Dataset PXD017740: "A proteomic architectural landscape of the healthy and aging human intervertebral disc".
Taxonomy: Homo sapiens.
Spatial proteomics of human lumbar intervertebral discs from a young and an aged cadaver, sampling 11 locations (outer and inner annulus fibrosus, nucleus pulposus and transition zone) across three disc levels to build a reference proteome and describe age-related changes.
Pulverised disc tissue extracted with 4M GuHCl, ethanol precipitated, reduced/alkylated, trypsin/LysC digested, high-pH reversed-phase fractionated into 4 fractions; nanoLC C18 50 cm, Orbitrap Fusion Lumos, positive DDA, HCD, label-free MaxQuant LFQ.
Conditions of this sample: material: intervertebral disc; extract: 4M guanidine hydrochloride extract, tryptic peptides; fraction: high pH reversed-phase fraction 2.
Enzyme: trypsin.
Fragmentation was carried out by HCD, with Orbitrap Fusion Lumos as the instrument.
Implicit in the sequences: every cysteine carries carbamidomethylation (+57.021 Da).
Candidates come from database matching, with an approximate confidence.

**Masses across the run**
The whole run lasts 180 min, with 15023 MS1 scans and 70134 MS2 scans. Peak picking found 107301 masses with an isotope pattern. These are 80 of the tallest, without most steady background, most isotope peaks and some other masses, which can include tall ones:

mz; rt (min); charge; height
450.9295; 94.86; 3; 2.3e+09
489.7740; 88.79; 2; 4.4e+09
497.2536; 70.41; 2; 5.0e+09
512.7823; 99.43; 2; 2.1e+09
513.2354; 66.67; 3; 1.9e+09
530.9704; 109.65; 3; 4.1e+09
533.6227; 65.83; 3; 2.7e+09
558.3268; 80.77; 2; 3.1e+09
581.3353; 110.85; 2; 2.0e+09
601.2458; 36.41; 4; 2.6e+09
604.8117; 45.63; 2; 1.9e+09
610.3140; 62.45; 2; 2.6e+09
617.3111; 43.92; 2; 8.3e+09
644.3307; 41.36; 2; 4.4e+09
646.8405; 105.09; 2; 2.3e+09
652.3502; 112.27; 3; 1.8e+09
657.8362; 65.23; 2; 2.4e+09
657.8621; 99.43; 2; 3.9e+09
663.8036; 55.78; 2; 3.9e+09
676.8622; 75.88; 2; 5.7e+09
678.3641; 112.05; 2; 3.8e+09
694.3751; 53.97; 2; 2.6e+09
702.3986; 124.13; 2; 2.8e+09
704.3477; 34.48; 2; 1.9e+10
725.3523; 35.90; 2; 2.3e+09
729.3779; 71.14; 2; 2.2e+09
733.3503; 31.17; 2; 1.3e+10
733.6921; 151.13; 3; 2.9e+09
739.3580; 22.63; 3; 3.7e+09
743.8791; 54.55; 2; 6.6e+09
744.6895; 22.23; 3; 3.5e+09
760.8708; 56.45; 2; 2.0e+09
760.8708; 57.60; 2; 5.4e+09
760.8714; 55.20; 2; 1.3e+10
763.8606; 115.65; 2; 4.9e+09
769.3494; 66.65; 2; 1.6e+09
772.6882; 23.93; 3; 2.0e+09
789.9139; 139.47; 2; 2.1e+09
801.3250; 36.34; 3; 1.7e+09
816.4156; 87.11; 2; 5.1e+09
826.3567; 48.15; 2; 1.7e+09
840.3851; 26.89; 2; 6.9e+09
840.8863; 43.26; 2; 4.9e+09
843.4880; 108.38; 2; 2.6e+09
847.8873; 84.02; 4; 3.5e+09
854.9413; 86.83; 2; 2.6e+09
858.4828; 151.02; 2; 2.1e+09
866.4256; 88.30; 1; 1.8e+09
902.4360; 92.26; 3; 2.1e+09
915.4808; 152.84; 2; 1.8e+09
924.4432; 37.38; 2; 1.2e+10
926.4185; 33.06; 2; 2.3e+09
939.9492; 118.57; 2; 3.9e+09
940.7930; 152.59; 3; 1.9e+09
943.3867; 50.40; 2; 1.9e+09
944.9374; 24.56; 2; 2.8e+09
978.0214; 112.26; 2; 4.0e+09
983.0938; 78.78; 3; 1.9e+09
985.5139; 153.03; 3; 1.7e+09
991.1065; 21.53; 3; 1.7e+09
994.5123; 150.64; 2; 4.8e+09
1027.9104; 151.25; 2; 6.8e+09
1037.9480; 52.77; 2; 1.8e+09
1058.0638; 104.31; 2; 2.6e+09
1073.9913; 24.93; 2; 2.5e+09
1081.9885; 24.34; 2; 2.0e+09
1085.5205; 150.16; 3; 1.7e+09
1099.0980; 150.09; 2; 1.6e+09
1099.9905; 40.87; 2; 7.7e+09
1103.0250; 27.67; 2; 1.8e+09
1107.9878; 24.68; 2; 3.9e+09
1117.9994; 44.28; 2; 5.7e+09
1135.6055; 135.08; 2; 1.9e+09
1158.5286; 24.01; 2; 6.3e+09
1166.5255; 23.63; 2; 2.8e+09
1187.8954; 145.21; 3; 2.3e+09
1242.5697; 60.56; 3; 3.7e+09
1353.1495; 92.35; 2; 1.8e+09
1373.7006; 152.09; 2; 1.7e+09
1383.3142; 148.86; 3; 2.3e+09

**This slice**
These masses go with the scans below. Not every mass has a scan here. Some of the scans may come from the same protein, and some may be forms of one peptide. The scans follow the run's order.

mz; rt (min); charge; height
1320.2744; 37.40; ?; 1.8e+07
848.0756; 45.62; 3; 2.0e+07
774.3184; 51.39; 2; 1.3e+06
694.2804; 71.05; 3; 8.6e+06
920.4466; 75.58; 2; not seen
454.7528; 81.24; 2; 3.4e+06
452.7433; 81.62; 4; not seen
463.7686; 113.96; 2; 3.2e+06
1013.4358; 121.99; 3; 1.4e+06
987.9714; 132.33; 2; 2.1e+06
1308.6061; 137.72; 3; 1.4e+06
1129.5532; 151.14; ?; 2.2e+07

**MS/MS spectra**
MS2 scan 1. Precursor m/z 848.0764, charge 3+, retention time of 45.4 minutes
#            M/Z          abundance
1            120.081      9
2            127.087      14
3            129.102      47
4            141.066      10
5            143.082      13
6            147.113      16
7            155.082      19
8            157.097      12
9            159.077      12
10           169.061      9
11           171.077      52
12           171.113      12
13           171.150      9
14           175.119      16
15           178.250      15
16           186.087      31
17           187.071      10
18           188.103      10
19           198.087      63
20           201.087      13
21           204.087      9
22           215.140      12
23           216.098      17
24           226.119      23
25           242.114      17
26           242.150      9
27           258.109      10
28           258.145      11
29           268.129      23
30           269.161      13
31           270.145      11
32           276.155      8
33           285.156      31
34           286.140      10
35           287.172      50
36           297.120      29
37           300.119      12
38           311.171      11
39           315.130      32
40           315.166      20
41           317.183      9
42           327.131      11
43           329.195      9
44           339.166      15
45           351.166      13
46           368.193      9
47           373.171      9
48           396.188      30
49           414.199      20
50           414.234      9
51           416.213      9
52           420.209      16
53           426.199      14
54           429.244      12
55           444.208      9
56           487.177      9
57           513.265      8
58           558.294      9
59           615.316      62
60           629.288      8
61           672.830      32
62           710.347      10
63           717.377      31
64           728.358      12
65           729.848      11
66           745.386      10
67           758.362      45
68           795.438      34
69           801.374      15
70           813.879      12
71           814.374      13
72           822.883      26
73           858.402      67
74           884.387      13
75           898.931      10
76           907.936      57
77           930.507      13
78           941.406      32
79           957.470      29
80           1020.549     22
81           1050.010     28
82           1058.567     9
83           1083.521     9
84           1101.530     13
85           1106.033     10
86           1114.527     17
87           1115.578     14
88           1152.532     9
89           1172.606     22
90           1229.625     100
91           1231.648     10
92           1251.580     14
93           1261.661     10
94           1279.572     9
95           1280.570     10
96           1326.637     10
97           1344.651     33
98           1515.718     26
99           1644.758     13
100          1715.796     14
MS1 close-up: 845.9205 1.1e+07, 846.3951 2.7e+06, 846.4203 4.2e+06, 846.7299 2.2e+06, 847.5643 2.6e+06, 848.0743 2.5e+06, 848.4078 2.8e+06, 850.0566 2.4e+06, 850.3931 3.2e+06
Peak labels: 129.102 = y1-H2O | 141.066 = b2-H2O | 147.113 = y1 | 157.097 = int GV | 159.077 = b2 | 169.061 = int EG-H2O | 171.113 = int VA | 186.087 = int GQ | 187.071 = int EG | 188.103 = a3 | 198.087 = b3-H2O | 201.087 = int AE | 216.098 = b3 | 258.109 = int AEG | 258.145 = y2-H2O | 268.129 = int GVE-H2O | 276.155 = y2 | 285.156 = int GQV | 286.140 = int GVE | 287.172 = a4 | 297.120 = int EGQ-H2O | 315.130 = int EGQ | 315.166 = b4 | 373.171 = int SGVE | 414.199 = int VEGQ | 416.213 = a5 | 420.209 = y4 | 426.199 = b5-H2O | 444.208 = b5 | 558.294 = y12^2 | 615.316 = y14^2 | 629.288 = b7 | 672.830 = y15^2 | 710.347 = b8-H2O | 717.377 = y7 | 728.358 = b8 | 729.848 = y16^2 | 758.362 = y17^2 | 813.879 = y18-H2O^2 | 814.374 = y18-NH3^2 | 822.883 = y18^2 | 858.402 = y19^2 | 898.931 = y20-H2O^2 | 907.936 = y20^2 | 930.507 = y9 | 957.470 = y21^2 | 1050.010 = y23^2 | 1058.567 = y11 | 1114.527 = y24^2 | 1115.578 = y12 | 1172.606 = y13 | 1229.625 = y14 | 1326.637 = y15-H2O | 1344.651 = y15 | 1515.718 = y17 | 1644.758 = y18 | 1715.796 = y19
First choice: ASGVEGQVVAEGNDGGGGAGRPSLGSEK
Match probability: 99%
Not ruled out: none close
From: Coiled-coil domain-containing protein 80 (CCDC80, Q76M96)

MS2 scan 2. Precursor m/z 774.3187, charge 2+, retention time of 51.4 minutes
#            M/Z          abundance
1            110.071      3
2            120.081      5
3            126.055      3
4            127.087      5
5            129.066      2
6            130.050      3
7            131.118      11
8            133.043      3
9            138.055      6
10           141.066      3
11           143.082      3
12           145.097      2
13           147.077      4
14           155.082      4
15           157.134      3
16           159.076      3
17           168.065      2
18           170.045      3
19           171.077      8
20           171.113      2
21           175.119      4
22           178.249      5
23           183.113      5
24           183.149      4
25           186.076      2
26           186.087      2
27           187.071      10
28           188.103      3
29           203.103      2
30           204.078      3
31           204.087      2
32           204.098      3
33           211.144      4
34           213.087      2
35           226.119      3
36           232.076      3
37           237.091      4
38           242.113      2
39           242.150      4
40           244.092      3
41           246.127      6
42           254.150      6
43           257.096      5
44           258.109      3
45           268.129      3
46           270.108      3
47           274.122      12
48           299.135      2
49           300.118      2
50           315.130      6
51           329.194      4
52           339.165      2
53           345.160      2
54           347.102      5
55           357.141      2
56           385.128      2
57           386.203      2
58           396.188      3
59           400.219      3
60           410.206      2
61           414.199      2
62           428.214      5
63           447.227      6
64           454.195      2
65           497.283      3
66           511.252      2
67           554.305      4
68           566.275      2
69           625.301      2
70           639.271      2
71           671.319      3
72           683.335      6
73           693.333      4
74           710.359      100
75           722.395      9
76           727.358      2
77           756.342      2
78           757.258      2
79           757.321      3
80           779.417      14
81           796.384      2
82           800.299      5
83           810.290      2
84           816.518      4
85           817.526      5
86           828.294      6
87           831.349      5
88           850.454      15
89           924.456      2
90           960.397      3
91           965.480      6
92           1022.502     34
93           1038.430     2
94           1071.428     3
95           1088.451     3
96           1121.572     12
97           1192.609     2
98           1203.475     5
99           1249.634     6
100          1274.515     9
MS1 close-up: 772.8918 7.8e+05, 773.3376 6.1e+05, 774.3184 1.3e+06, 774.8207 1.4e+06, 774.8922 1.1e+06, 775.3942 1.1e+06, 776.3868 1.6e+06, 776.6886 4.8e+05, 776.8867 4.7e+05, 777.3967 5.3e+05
Peak labels: 110.071 = imm. H | 133.043 = imm. C(cam) | 237.091 = y2 | 246.127 = a2 | 274.122 = b2 | 345.160 = b3 | 447.227 = y4 | 566.275 = y5-H2O | 671.319 = y6 | 831.349 = y7 | 960.397 = y8 | 1071.428 = y9-NH3 | 1088.451 = y9 | 1203.475 = y10 | 1274.515 = y11
First choice: LCADQECSHPISM
Match probability: 90%
Not ruled out: none close
From: Melanoma-derived growth regulatory protein (MIA, Q16674)

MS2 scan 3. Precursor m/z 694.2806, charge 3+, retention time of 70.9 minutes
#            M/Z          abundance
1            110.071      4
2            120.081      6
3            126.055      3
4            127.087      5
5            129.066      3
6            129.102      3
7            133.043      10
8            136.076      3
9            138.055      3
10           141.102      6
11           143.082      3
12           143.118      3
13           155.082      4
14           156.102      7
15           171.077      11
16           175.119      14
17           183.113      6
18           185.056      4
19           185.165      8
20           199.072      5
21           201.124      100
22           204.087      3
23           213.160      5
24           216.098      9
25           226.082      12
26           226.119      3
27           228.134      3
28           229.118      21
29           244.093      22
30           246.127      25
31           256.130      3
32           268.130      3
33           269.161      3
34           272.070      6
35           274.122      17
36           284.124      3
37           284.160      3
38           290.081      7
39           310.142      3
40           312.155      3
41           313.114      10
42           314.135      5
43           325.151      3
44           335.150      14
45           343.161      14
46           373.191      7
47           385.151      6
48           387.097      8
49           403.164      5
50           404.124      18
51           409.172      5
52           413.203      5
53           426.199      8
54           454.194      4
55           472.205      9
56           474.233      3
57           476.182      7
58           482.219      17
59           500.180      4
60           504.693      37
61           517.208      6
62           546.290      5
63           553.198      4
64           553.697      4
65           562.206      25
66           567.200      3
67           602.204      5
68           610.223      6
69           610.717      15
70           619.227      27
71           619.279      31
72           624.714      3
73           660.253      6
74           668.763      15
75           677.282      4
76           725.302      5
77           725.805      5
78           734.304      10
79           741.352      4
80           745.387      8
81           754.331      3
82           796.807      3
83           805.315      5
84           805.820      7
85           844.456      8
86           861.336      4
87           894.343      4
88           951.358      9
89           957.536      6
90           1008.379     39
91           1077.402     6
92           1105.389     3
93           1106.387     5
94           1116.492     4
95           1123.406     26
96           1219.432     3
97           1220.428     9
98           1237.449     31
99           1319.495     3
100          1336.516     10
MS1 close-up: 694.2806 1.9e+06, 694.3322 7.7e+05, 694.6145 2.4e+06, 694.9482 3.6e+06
Peak labels: 110.071 = imm. H | 120.081 = imm. F | 133.043 = imm. C(cam) | 175.119 = y1 | 185.165 = int LV-CO | 201.124 = a2 | 213.160 = int LV | 216.098 = int NE-CO | 226.082 = int NE-H2O | 228.134 = int IN | 229.118 = b2 | 244.093 = int NE | 246.127 = int CL-CO | 272.070 = int EC-H2O | 274.122 = int CL | 290.081 = int EC | 310.142 = y4^2 | 325.151 = b3-H2O | 335.150 = y2 | 343.161 = b3 | 373.191 = int CLV | 403.164 = int ECL | 404.124 = int NEC | 454.194 = b4-H2O | 472.205 = b4 | 476.182 = y7^2 | 482.219 = y3 | 504.693 = y8^2 | 517.208 = int INEC | 553.198 = y9-H2O^2 | 553.697 = y9-NH3^2 | 562.206 = y9^2 | 610.223 = y10-H2O^2 | 610.717 = y10-NH3^2 | 619.227 = y10^2 | 619.279 = y4 | 660.253 = y11-NH3^2 | 668.763 = y11^2 | 725.302 = y12^2 | 725.805 = y12^2 isotope | 734.304 = y5 | 796.807 = y13-NH3^2 | 805.315 = y13^2 | 805.820 = y13^2 isotope | 861.336 = y14-NH3^2 | 894.343 = y6 | 951.358 = y7 | 1008.379 = y8 | 1105.389 = y9-H2O | 1106.387 = y9-NH3 | 1123.406 = y9 | 1219.432 = y10-H2O | 1220.428 = y10-NH3 | 1237.449 = y10 | 1319.495 = y11-NH3 | 1336.516 = y11
First choice: DINECLVNN[+0.9840]GGCDHFCR
Match probability: 99%
Not ruled out: none close
From: Signal peptide, CUB and EGF-like domain-containing protein 1 (SCUBE1, Q8IWY4)

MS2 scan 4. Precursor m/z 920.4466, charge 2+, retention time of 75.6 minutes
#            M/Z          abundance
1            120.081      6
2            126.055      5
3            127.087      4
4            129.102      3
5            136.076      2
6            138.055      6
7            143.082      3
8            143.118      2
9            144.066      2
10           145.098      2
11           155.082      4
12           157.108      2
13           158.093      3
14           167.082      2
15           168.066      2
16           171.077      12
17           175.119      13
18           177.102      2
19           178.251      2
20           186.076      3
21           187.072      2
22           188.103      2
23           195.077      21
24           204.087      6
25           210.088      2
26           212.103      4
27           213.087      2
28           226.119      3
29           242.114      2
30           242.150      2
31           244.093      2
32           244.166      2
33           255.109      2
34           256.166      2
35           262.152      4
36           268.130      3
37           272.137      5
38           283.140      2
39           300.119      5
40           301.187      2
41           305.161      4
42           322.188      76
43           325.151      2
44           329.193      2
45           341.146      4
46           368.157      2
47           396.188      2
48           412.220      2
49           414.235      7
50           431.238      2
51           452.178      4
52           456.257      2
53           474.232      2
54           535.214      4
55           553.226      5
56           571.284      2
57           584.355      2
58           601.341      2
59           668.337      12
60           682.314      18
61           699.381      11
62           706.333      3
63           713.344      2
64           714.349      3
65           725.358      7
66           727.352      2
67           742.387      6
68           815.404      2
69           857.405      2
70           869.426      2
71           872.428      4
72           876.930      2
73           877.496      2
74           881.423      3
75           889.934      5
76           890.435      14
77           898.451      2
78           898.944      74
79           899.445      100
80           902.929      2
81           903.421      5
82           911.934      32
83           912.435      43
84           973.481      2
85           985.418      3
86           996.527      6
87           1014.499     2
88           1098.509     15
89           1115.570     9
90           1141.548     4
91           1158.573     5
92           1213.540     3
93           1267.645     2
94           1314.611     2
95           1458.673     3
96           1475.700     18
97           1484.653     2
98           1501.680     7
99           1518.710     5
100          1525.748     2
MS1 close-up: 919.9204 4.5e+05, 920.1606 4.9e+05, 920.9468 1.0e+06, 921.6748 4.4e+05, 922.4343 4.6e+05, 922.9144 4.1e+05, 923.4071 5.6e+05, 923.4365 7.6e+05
Peak labels: 120.081 = imm. F | 157.108 = y1-H2O | 158.093 = y1-NH3 | 175.119 = y1 | 255.109 = b2-NH3 | 272.137 = b2 | 305.161 = y2-NH3 | 322.188 = y2 | 456.257 = b4 | 571.284 = b10-NH3^2 | 682.314 = y6 | 725.358 = b6-NH3 | 742.387 = b6 | 911.934 = prec-NH3^2 | 912.435 = prec-NH3^2 isotope | 985.418 = y9 | 1098.509 = y10 | 1141.548 = b10-NH3 | 1158.573 = b10 | 1213.540 = y11 | 1501.680 = b14-NH3 | 1518.710 = b14
First choice: RDLAK[+43.0058]DITSDTSGDFR
Match probability: 85%
Not ruled out: none close
From: Annexin A1 (ANXA1, P04083)

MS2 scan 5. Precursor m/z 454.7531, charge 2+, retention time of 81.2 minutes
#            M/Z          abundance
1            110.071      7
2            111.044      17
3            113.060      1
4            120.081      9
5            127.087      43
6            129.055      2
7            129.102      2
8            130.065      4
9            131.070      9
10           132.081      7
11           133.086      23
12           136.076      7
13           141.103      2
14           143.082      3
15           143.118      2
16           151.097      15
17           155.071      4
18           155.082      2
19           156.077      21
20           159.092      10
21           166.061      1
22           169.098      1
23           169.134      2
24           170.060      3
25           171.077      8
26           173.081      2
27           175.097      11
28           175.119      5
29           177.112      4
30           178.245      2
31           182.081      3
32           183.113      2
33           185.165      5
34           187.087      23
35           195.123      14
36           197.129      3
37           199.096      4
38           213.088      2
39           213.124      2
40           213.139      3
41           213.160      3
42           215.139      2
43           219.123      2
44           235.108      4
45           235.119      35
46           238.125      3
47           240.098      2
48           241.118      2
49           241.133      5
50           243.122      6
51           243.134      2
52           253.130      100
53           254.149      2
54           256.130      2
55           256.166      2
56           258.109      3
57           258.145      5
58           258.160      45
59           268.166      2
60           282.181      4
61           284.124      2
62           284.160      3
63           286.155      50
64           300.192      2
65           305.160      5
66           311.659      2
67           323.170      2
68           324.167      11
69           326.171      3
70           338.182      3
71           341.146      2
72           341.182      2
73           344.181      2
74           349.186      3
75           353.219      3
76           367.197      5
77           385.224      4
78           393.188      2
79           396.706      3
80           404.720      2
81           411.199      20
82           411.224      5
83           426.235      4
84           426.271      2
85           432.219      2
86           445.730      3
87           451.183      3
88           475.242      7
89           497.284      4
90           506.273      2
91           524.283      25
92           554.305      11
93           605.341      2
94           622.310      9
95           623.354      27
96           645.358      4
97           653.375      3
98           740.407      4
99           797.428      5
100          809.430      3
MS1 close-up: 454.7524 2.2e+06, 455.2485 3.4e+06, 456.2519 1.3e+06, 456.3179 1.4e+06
Peak labels: 110.071 = imm. H | 141.103 = int AP-CO | 156.077 = y1 | 159.092 = imm. W | 169.098 = int AP | 185.165 = int VI-CO | 213.160 = int VI | 235.119 = y2-H2O | 253.130 = y2 | 256.130 = int SAP | 258.160 = a2 | 282.181 = int VIS-H2O | 286.155 = b2 | 300.192 = int VIS | 324.167 = y3 | 385.224 = b3 | 393.188 = y4-H2O | 411.199 = y4 | 506.273 = y5-H2O | 524.283 = y5 | 605.341 = y6-H2O | 623.354 = y6 | 809.430 = y7
First choice: VWVISAPH
Match probability: 99%
Not ruled out: none close
From: Coiled-coil domain-containing protein 80 (CCDC80, Q76M96)

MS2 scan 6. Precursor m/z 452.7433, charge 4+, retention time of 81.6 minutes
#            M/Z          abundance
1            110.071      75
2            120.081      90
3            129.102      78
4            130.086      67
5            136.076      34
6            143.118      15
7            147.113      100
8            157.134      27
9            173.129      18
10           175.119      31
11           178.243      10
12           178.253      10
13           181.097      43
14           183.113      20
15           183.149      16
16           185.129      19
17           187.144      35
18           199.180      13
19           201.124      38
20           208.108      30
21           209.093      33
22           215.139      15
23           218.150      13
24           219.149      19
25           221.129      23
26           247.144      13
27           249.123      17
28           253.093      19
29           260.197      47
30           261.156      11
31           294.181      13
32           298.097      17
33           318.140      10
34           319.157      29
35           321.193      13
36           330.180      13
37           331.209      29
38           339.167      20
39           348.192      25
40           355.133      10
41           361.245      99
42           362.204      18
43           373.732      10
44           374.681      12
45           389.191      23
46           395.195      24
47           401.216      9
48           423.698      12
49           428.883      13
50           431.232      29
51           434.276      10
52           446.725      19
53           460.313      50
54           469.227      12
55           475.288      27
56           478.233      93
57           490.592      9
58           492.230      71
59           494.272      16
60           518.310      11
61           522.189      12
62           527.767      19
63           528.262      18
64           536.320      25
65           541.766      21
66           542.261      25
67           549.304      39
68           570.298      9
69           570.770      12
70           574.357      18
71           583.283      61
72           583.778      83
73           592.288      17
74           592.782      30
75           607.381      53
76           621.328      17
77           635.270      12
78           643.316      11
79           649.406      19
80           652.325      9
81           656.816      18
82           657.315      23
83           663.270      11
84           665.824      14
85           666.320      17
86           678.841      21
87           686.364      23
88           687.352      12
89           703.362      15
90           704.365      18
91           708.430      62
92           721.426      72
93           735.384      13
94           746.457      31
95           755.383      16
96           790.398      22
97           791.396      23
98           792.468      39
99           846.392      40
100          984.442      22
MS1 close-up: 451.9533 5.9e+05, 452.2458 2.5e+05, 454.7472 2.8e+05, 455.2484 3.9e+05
Peak labels: 110.071 = imm. H | 120.081 = imm. F | 129.102 = y1-H2O | 130.086 = y1-NH3 | 147.113 = y1 | 173.129 = int VT-CO | 183.113 = int VT-H2O | 187.144 = int TL-CO | 201.124 = int VT | 208.108 = b2-H2O | 209.093 = b2-NH3 | 215.139 = int TL | 219.149 = int FV-CO | 221.129 = int TF-CO | 247.144 = int FV | 249.123 = int TF | 253.093 = int DH | 260.197 = y2 | 298.097 = int HC | 321.193 = b3-H2O | 330.180 = int VTF-H2O | 348.192 = int VTF | 361.245 = y3 | 423.698 = b7-H2O^2 | 434.276 = b4-H2O | 460.313 = y4 | 490.592 = y12^3 | 492.230 = b8-H2O^2 | 541.766 = b9-H2O^2 | 542.261 = b9-NH3^2 | 549.304 = b5-H2O | 592.288 = b10-H2O^2 | 592.782 = b10-NH3^2 | 607.381 = y5 | 621.328 = y10^2 | 665.824 = b11-H2O^2 | 666.320 = b11-NH3^2 | 678.841 = y11^2 | 686.364 = b6-H2O | 687.352 = b6-NH3 | 708.430 = y6 | 735.384 = y12^2 | 846.392 = b7-H2O | 984.442 = b8-NH3
First choice: QPLLDHCHVTFVTLK
Match probability: 99%
Not ruled out: none close
From: Signal peptide, CUB and EGF-like domain-containing protein 1 (SCUBE1, Q8IWY4)

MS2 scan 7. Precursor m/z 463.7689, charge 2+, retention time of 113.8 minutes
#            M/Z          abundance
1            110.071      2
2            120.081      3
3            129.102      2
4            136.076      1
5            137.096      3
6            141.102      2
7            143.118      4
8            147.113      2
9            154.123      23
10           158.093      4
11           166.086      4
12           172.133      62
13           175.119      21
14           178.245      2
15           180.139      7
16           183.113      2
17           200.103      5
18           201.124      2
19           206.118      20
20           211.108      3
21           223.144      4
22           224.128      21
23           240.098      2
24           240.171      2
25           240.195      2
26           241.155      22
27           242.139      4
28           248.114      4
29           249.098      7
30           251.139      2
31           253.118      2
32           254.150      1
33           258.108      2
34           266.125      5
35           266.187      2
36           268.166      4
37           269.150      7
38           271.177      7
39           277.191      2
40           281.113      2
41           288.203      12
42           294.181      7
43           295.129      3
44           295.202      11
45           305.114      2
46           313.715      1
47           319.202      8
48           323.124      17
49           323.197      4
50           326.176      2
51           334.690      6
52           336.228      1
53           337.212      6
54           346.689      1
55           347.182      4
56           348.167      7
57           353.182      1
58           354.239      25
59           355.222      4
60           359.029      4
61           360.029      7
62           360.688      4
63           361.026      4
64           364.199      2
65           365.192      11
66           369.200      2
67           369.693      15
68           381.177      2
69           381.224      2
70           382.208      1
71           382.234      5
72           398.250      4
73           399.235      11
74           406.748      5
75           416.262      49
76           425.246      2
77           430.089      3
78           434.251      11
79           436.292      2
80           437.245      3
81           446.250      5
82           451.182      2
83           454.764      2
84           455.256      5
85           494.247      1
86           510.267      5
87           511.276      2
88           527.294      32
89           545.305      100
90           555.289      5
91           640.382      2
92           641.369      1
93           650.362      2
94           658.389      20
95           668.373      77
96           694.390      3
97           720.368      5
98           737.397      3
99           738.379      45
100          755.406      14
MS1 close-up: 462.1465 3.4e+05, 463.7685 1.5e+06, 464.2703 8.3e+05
Peak labels: none made
First choice: unidentified

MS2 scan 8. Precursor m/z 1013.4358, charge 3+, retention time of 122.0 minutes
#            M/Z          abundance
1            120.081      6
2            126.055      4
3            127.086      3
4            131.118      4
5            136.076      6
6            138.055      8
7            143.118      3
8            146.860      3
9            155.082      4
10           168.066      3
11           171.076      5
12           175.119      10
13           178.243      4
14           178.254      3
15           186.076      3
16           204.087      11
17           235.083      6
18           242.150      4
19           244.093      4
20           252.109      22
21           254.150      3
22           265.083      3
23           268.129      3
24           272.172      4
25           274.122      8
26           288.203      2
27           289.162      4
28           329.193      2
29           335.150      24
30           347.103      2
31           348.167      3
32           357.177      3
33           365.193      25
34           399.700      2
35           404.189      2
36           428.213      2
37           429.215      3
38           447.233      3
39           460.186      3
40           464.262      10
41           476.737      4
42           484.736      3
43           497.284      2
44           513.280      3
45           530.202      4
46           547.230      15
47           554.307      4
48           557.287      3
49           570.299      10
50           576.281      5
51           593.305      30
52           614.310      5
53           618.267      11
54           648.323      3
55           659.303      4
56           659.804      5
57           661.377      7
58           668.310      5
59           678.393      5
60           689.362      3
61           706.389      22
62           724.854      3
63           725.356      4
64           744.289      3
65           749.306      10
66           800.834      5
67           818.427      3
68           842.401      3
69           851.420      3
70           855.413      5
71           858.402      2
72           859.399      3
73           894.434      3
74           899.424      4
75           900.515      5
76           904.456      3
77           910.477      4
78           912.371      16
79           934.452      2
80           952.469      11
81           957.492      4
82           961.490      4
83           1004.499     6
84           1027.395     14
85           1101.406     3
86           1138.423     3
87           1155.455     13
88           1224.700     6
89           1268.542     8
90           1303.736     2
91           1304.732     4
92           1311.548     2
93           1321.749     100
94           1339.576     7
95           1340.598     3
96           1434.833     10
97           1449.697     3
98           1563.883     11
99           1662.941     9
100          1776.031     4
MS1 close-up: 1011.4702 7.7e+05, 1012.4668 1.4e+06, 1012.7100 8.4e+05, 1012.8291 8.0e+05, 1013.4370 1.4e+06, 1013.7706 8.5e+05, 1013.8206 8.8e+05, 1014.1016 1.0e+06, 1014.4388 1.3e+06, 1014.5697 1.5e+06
Peak labels: 136.076 = imm. Y | 175.119 = y1 | 242.150 = int AVA | 274.122 = b2 | 335.150 = y2 | 347.103 = int CAD | 357.177 = int LQD | 428.213 = int ALQD | 429.215 = int PISM | 460.186 = b4 | 530.202 = y4-NH3 | 547.230 = y4 | 618.267 = y5 | 749.306 = y6 | 800.834 = b14^2 | 912.371 = y7 | 1027.395 = y8 | 1101.406 = b9 | 1138.423 = y9-NH3 | 1155.455 = y9 | 1268.542 = y10 | 1311.548 = b11 | 1339.576 = y11
First choice: LCADQECSHPISMAVALQDYMAPDCR
Match probability: 99%
Not ruled out: none close
From: Melanoma-derived growth regulatory protein (MIA, Q16674)
Looks chimeric with: NHLVEIPPNLPSSLVELR (2+), giving 252.109 = b2 | 288.203 = y2 | 365.193 = b3 | 464.262 = b4 | 593.305 = b5 | 706.389 = b6 | 900.515 = y8 | 1224.700 = y11 | 1321.749 = y12 | 1434.833 = y13 | 1563.883 = y14 | 1662.941 = y15 | 1776.031 = y16

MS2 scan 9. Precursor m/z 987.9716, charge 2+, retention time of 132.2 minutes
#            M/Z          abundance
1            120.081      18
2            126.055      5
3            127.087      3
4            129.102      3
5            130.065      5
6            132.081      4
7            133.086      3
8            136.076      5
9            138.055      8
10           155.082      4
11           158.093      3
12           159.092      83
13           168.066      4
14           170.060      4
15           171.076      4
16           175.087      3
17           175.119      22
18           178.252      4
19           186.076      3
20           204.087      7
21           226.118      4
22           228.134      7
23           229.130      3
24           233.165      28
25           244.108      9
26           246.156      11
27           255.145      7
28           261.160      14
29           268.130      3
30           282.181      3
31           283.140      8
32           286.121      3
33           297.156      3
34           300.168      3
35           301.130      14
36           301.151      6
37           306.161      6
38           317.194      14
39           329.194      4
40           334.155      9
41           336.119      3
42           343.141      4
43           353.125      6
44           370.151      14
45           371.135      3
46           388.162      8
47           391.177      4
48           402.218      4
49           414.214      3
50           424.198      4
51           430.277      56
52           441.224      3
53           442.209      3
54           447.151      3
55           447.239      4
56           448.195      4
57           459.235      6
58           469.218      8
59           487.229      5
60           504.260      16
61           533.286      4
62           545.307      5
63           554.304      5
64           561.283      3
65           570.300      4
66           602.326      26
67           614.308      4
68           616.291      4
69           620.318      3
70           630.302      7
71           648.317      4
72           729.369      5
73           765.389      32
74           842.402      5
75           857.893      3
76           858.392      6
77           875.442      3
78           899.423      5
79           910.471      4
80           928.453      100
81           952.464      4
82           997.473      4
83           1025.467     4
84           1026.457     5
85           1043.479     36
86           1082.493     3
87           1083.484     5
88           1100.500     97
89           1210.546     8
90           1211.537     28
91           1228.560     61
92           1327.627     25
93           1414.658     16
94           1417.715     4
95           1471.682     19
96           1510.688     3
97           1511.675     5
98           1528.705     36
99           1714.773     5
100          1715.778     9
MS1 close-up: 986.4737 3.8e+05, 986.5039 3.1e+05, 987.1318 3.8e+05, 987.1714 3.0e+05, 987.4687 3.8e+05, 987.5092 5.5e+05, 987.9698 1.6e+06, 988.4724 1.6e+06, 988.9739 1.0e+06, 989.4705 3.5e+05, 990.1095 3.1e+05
Peak labels: 120.081 = imm. F | 136.076 = imm. Y | 158.093 = y1-NH3 | 159.092 = imm. W | 175.119 = y1 | 228.134 = int VQ | 229.130 = y2-NH3 | 233.165 = a2 | 244.108 = int WG | 246.156 = y2 | 261.160 = b2 | 300.168 = y3-NH3 | 301.130 = int WGG | 301.151 = int GGSV | 306.161 = int FW-CO | 317.194 = y3 | 334.155 = int FW | 336.119 = int GDY | 388.162 = int WGGS | 391.177 = int FWG | 430.277 = y4 | 447.239 = b3 | 448.195 = int FWGG | 504.260 = b4 | 533.286 = a5 | 545.307 = y5 | 561.283 = b5 | 602.326 = y6 | 620.318 = a6 | 630.302 = b6-H2O | 648.317 = b6 | 729.369 = b7-H2O | 765.389 = y7 | 857.893 = y16^2 | 875.442 = b8 | 928.453 = y8 | 1025.467 = y9-H2O | 1026.457 = y9-NH3 | 1043.479 = y9 | 1082.493 = y10-H2O | 1083.484 = y10-NH3 | 1100.500 = y10 | 1210.546 = b11 | 1211.537 = y11-NH3 | 1228.560 = y11 | 1327.627 = y12 | 1414.658 = y13 | 1471.682 = y14 | 1510.688 = y15-H2O | 1511.675 = y15-NH3 | 1528.705 = y15 | 1714.773 = y16 | 1715.778 = y16 isotope
First choice: LFWGGSVQGDYYGDLAAR
Match probability: 99%
Not ruled out: none close
From: Melanoma-derived growth regulatory protein (MIA, Q16674)

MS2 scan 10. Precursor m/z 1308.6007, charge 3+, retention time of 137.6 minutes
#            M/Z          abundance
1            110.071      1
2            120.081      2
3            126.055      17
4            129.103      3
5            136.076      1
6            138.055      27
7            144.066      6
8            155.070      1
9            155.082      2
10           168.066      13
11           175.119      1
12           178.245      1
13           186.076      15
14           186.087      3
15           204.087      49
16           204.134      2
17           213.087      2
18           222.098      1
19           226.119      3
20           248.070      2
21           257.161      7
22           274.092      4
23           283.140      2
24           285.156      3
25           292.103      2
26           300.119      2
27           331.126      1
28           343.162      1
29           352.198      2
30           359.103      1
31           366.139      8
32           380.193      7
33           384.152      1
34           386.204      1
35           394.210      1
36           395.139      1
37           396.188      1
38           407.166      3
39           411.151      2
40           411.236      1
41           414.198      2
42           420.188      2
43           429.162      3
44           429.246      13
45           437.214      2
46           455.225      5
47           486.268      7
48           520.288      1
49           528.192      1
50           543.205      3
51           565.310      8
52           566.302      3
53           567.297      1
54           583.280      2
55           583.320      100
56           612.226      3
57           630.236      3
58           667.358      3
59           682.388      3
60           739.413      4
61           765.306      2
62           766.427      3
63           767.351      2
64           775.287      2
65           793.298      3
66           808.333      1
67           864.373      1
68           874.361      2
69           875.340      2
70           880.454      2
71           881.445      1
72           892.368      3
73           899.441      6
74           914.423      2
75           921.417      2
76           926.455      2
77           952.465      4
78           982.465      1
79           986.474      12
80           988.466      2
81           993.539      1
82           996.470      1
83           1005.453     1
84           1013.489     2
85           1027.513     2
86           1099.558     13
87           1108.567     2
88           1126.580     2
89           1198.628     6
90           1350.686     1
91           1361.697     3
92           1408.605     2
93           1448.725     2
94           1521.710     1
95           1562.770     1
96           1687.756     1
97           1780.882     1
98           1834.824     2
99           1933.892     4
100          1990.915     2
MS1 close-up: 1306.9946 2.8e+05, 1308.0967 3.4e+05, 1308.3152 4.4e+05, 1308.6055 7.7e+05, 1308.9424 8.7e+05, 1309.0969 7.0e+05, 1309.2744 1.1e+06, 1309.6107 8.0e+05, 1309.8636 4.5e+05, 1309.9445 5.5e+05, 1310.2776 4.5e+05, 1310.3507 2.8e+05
Peak labels: 110.071 = imm. H | 120.081 = imm. F | 129.103 = y1-H2O | 136.076 = imm. Y | 155.082 = int PG | 186.087 = b3 | 204.134 = y2 | 213.087 = int PD | 226.119 = int PQ | 248.070 = int SC | 257.161 = a4 | 283.140 = int GPQ | 285.156 = b4 | 300.119 = int PDS | 331.126 = int SEN | 343.162 = int GGVE | 352.198 = int HTL | 380.193 = int PGPQ | 386.204 = a5 | 395.139 = int SCF | 396.188 = b5-H2O | 411.236 = y4-H2O | 414.198 = b5 | 429.162 = int PDSE | 429.246 = y4 | 437.214 = int PGPQG | 486.268 = y5 | 520.288 = int PAHTL | 543.205 = int PDSEN | 583.320 = y6 | 630.236 = int PDSENS | 667.358 = int PAHTLF | 682.388 = y7 | 739.413 = y8 | 808.333 = b8 | 899.441 = y9 | 921.417 = b9 | 986.474 = y10 | 1099.558 = y11 | 1198.628 = y12 | 1361.697 = y13 | 1448.725 = y14 | 1562.770 = y15 | 1687.756 = b16 | 1834.824 = b17 | 1933.892 = b18 | 1990.915 = y19
First choice: AGGVESCFLSCPAHTLFVPDSENSYVLSCGVPGPQGK
Match probability: 99%
Not ruled out: none close
From: Signal peptide, CUB and EGF-like domain-containing protein 1 (SCUBE1, Q8IWY4)

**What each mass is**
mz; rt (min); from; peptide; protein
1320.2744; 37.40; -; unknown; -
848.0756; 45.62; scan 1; ASGVEGQVVAEGNDGGGGAGRPSLGSEK; CCDC80
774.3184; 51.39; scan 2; LCADQECSHPISM; MIA
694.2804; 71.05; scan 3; DINECLVNN[+0.9840]GGCDHFCR; SCUBE1
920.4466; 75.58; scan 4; RDLAK[+43.0058]DITSDTSGDFR; ANXA1
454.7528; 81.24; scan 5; VWVISAPH; CCDC80
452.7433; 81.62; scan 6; QPLLDHCHVTFVTLK; SCUBE1
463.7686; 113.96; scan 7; unknown; -
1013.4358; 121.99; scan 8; LCADQECSHPISMAVALQDYMAPDCR; MIA
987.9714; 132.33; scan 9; LFWGGSVQGDYYGDLAAR; MIA
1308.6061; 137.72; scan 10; AGGVESCFLSCPAHTLFVPDSENSYVLSCGVPGPQGK; SCUBE1
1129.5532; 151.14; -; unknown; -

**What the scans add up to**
- Scans 1 and 5: 2 peptides of Coiled-coil domain-containing protein 80 (CCDC80, Q76M96). These scans cover residues 151-158 and 283-310 of its 950 residues.
- Scans 2, 8 and 9: 3 peptides of Melanoma-derived growth regulatory protein (MIA, Q16674). These scans cover residues 35-60 and 82-99 of its 131 residues.
- Scans 3, 6 and 10: 3 peptides of Signal peptide, CUB and EGF-like domain-containing protein 1 (SCUBE1, Q8IWY4). These scans cover residues 282-298, 424-460 and 513-527 of its 988 residues.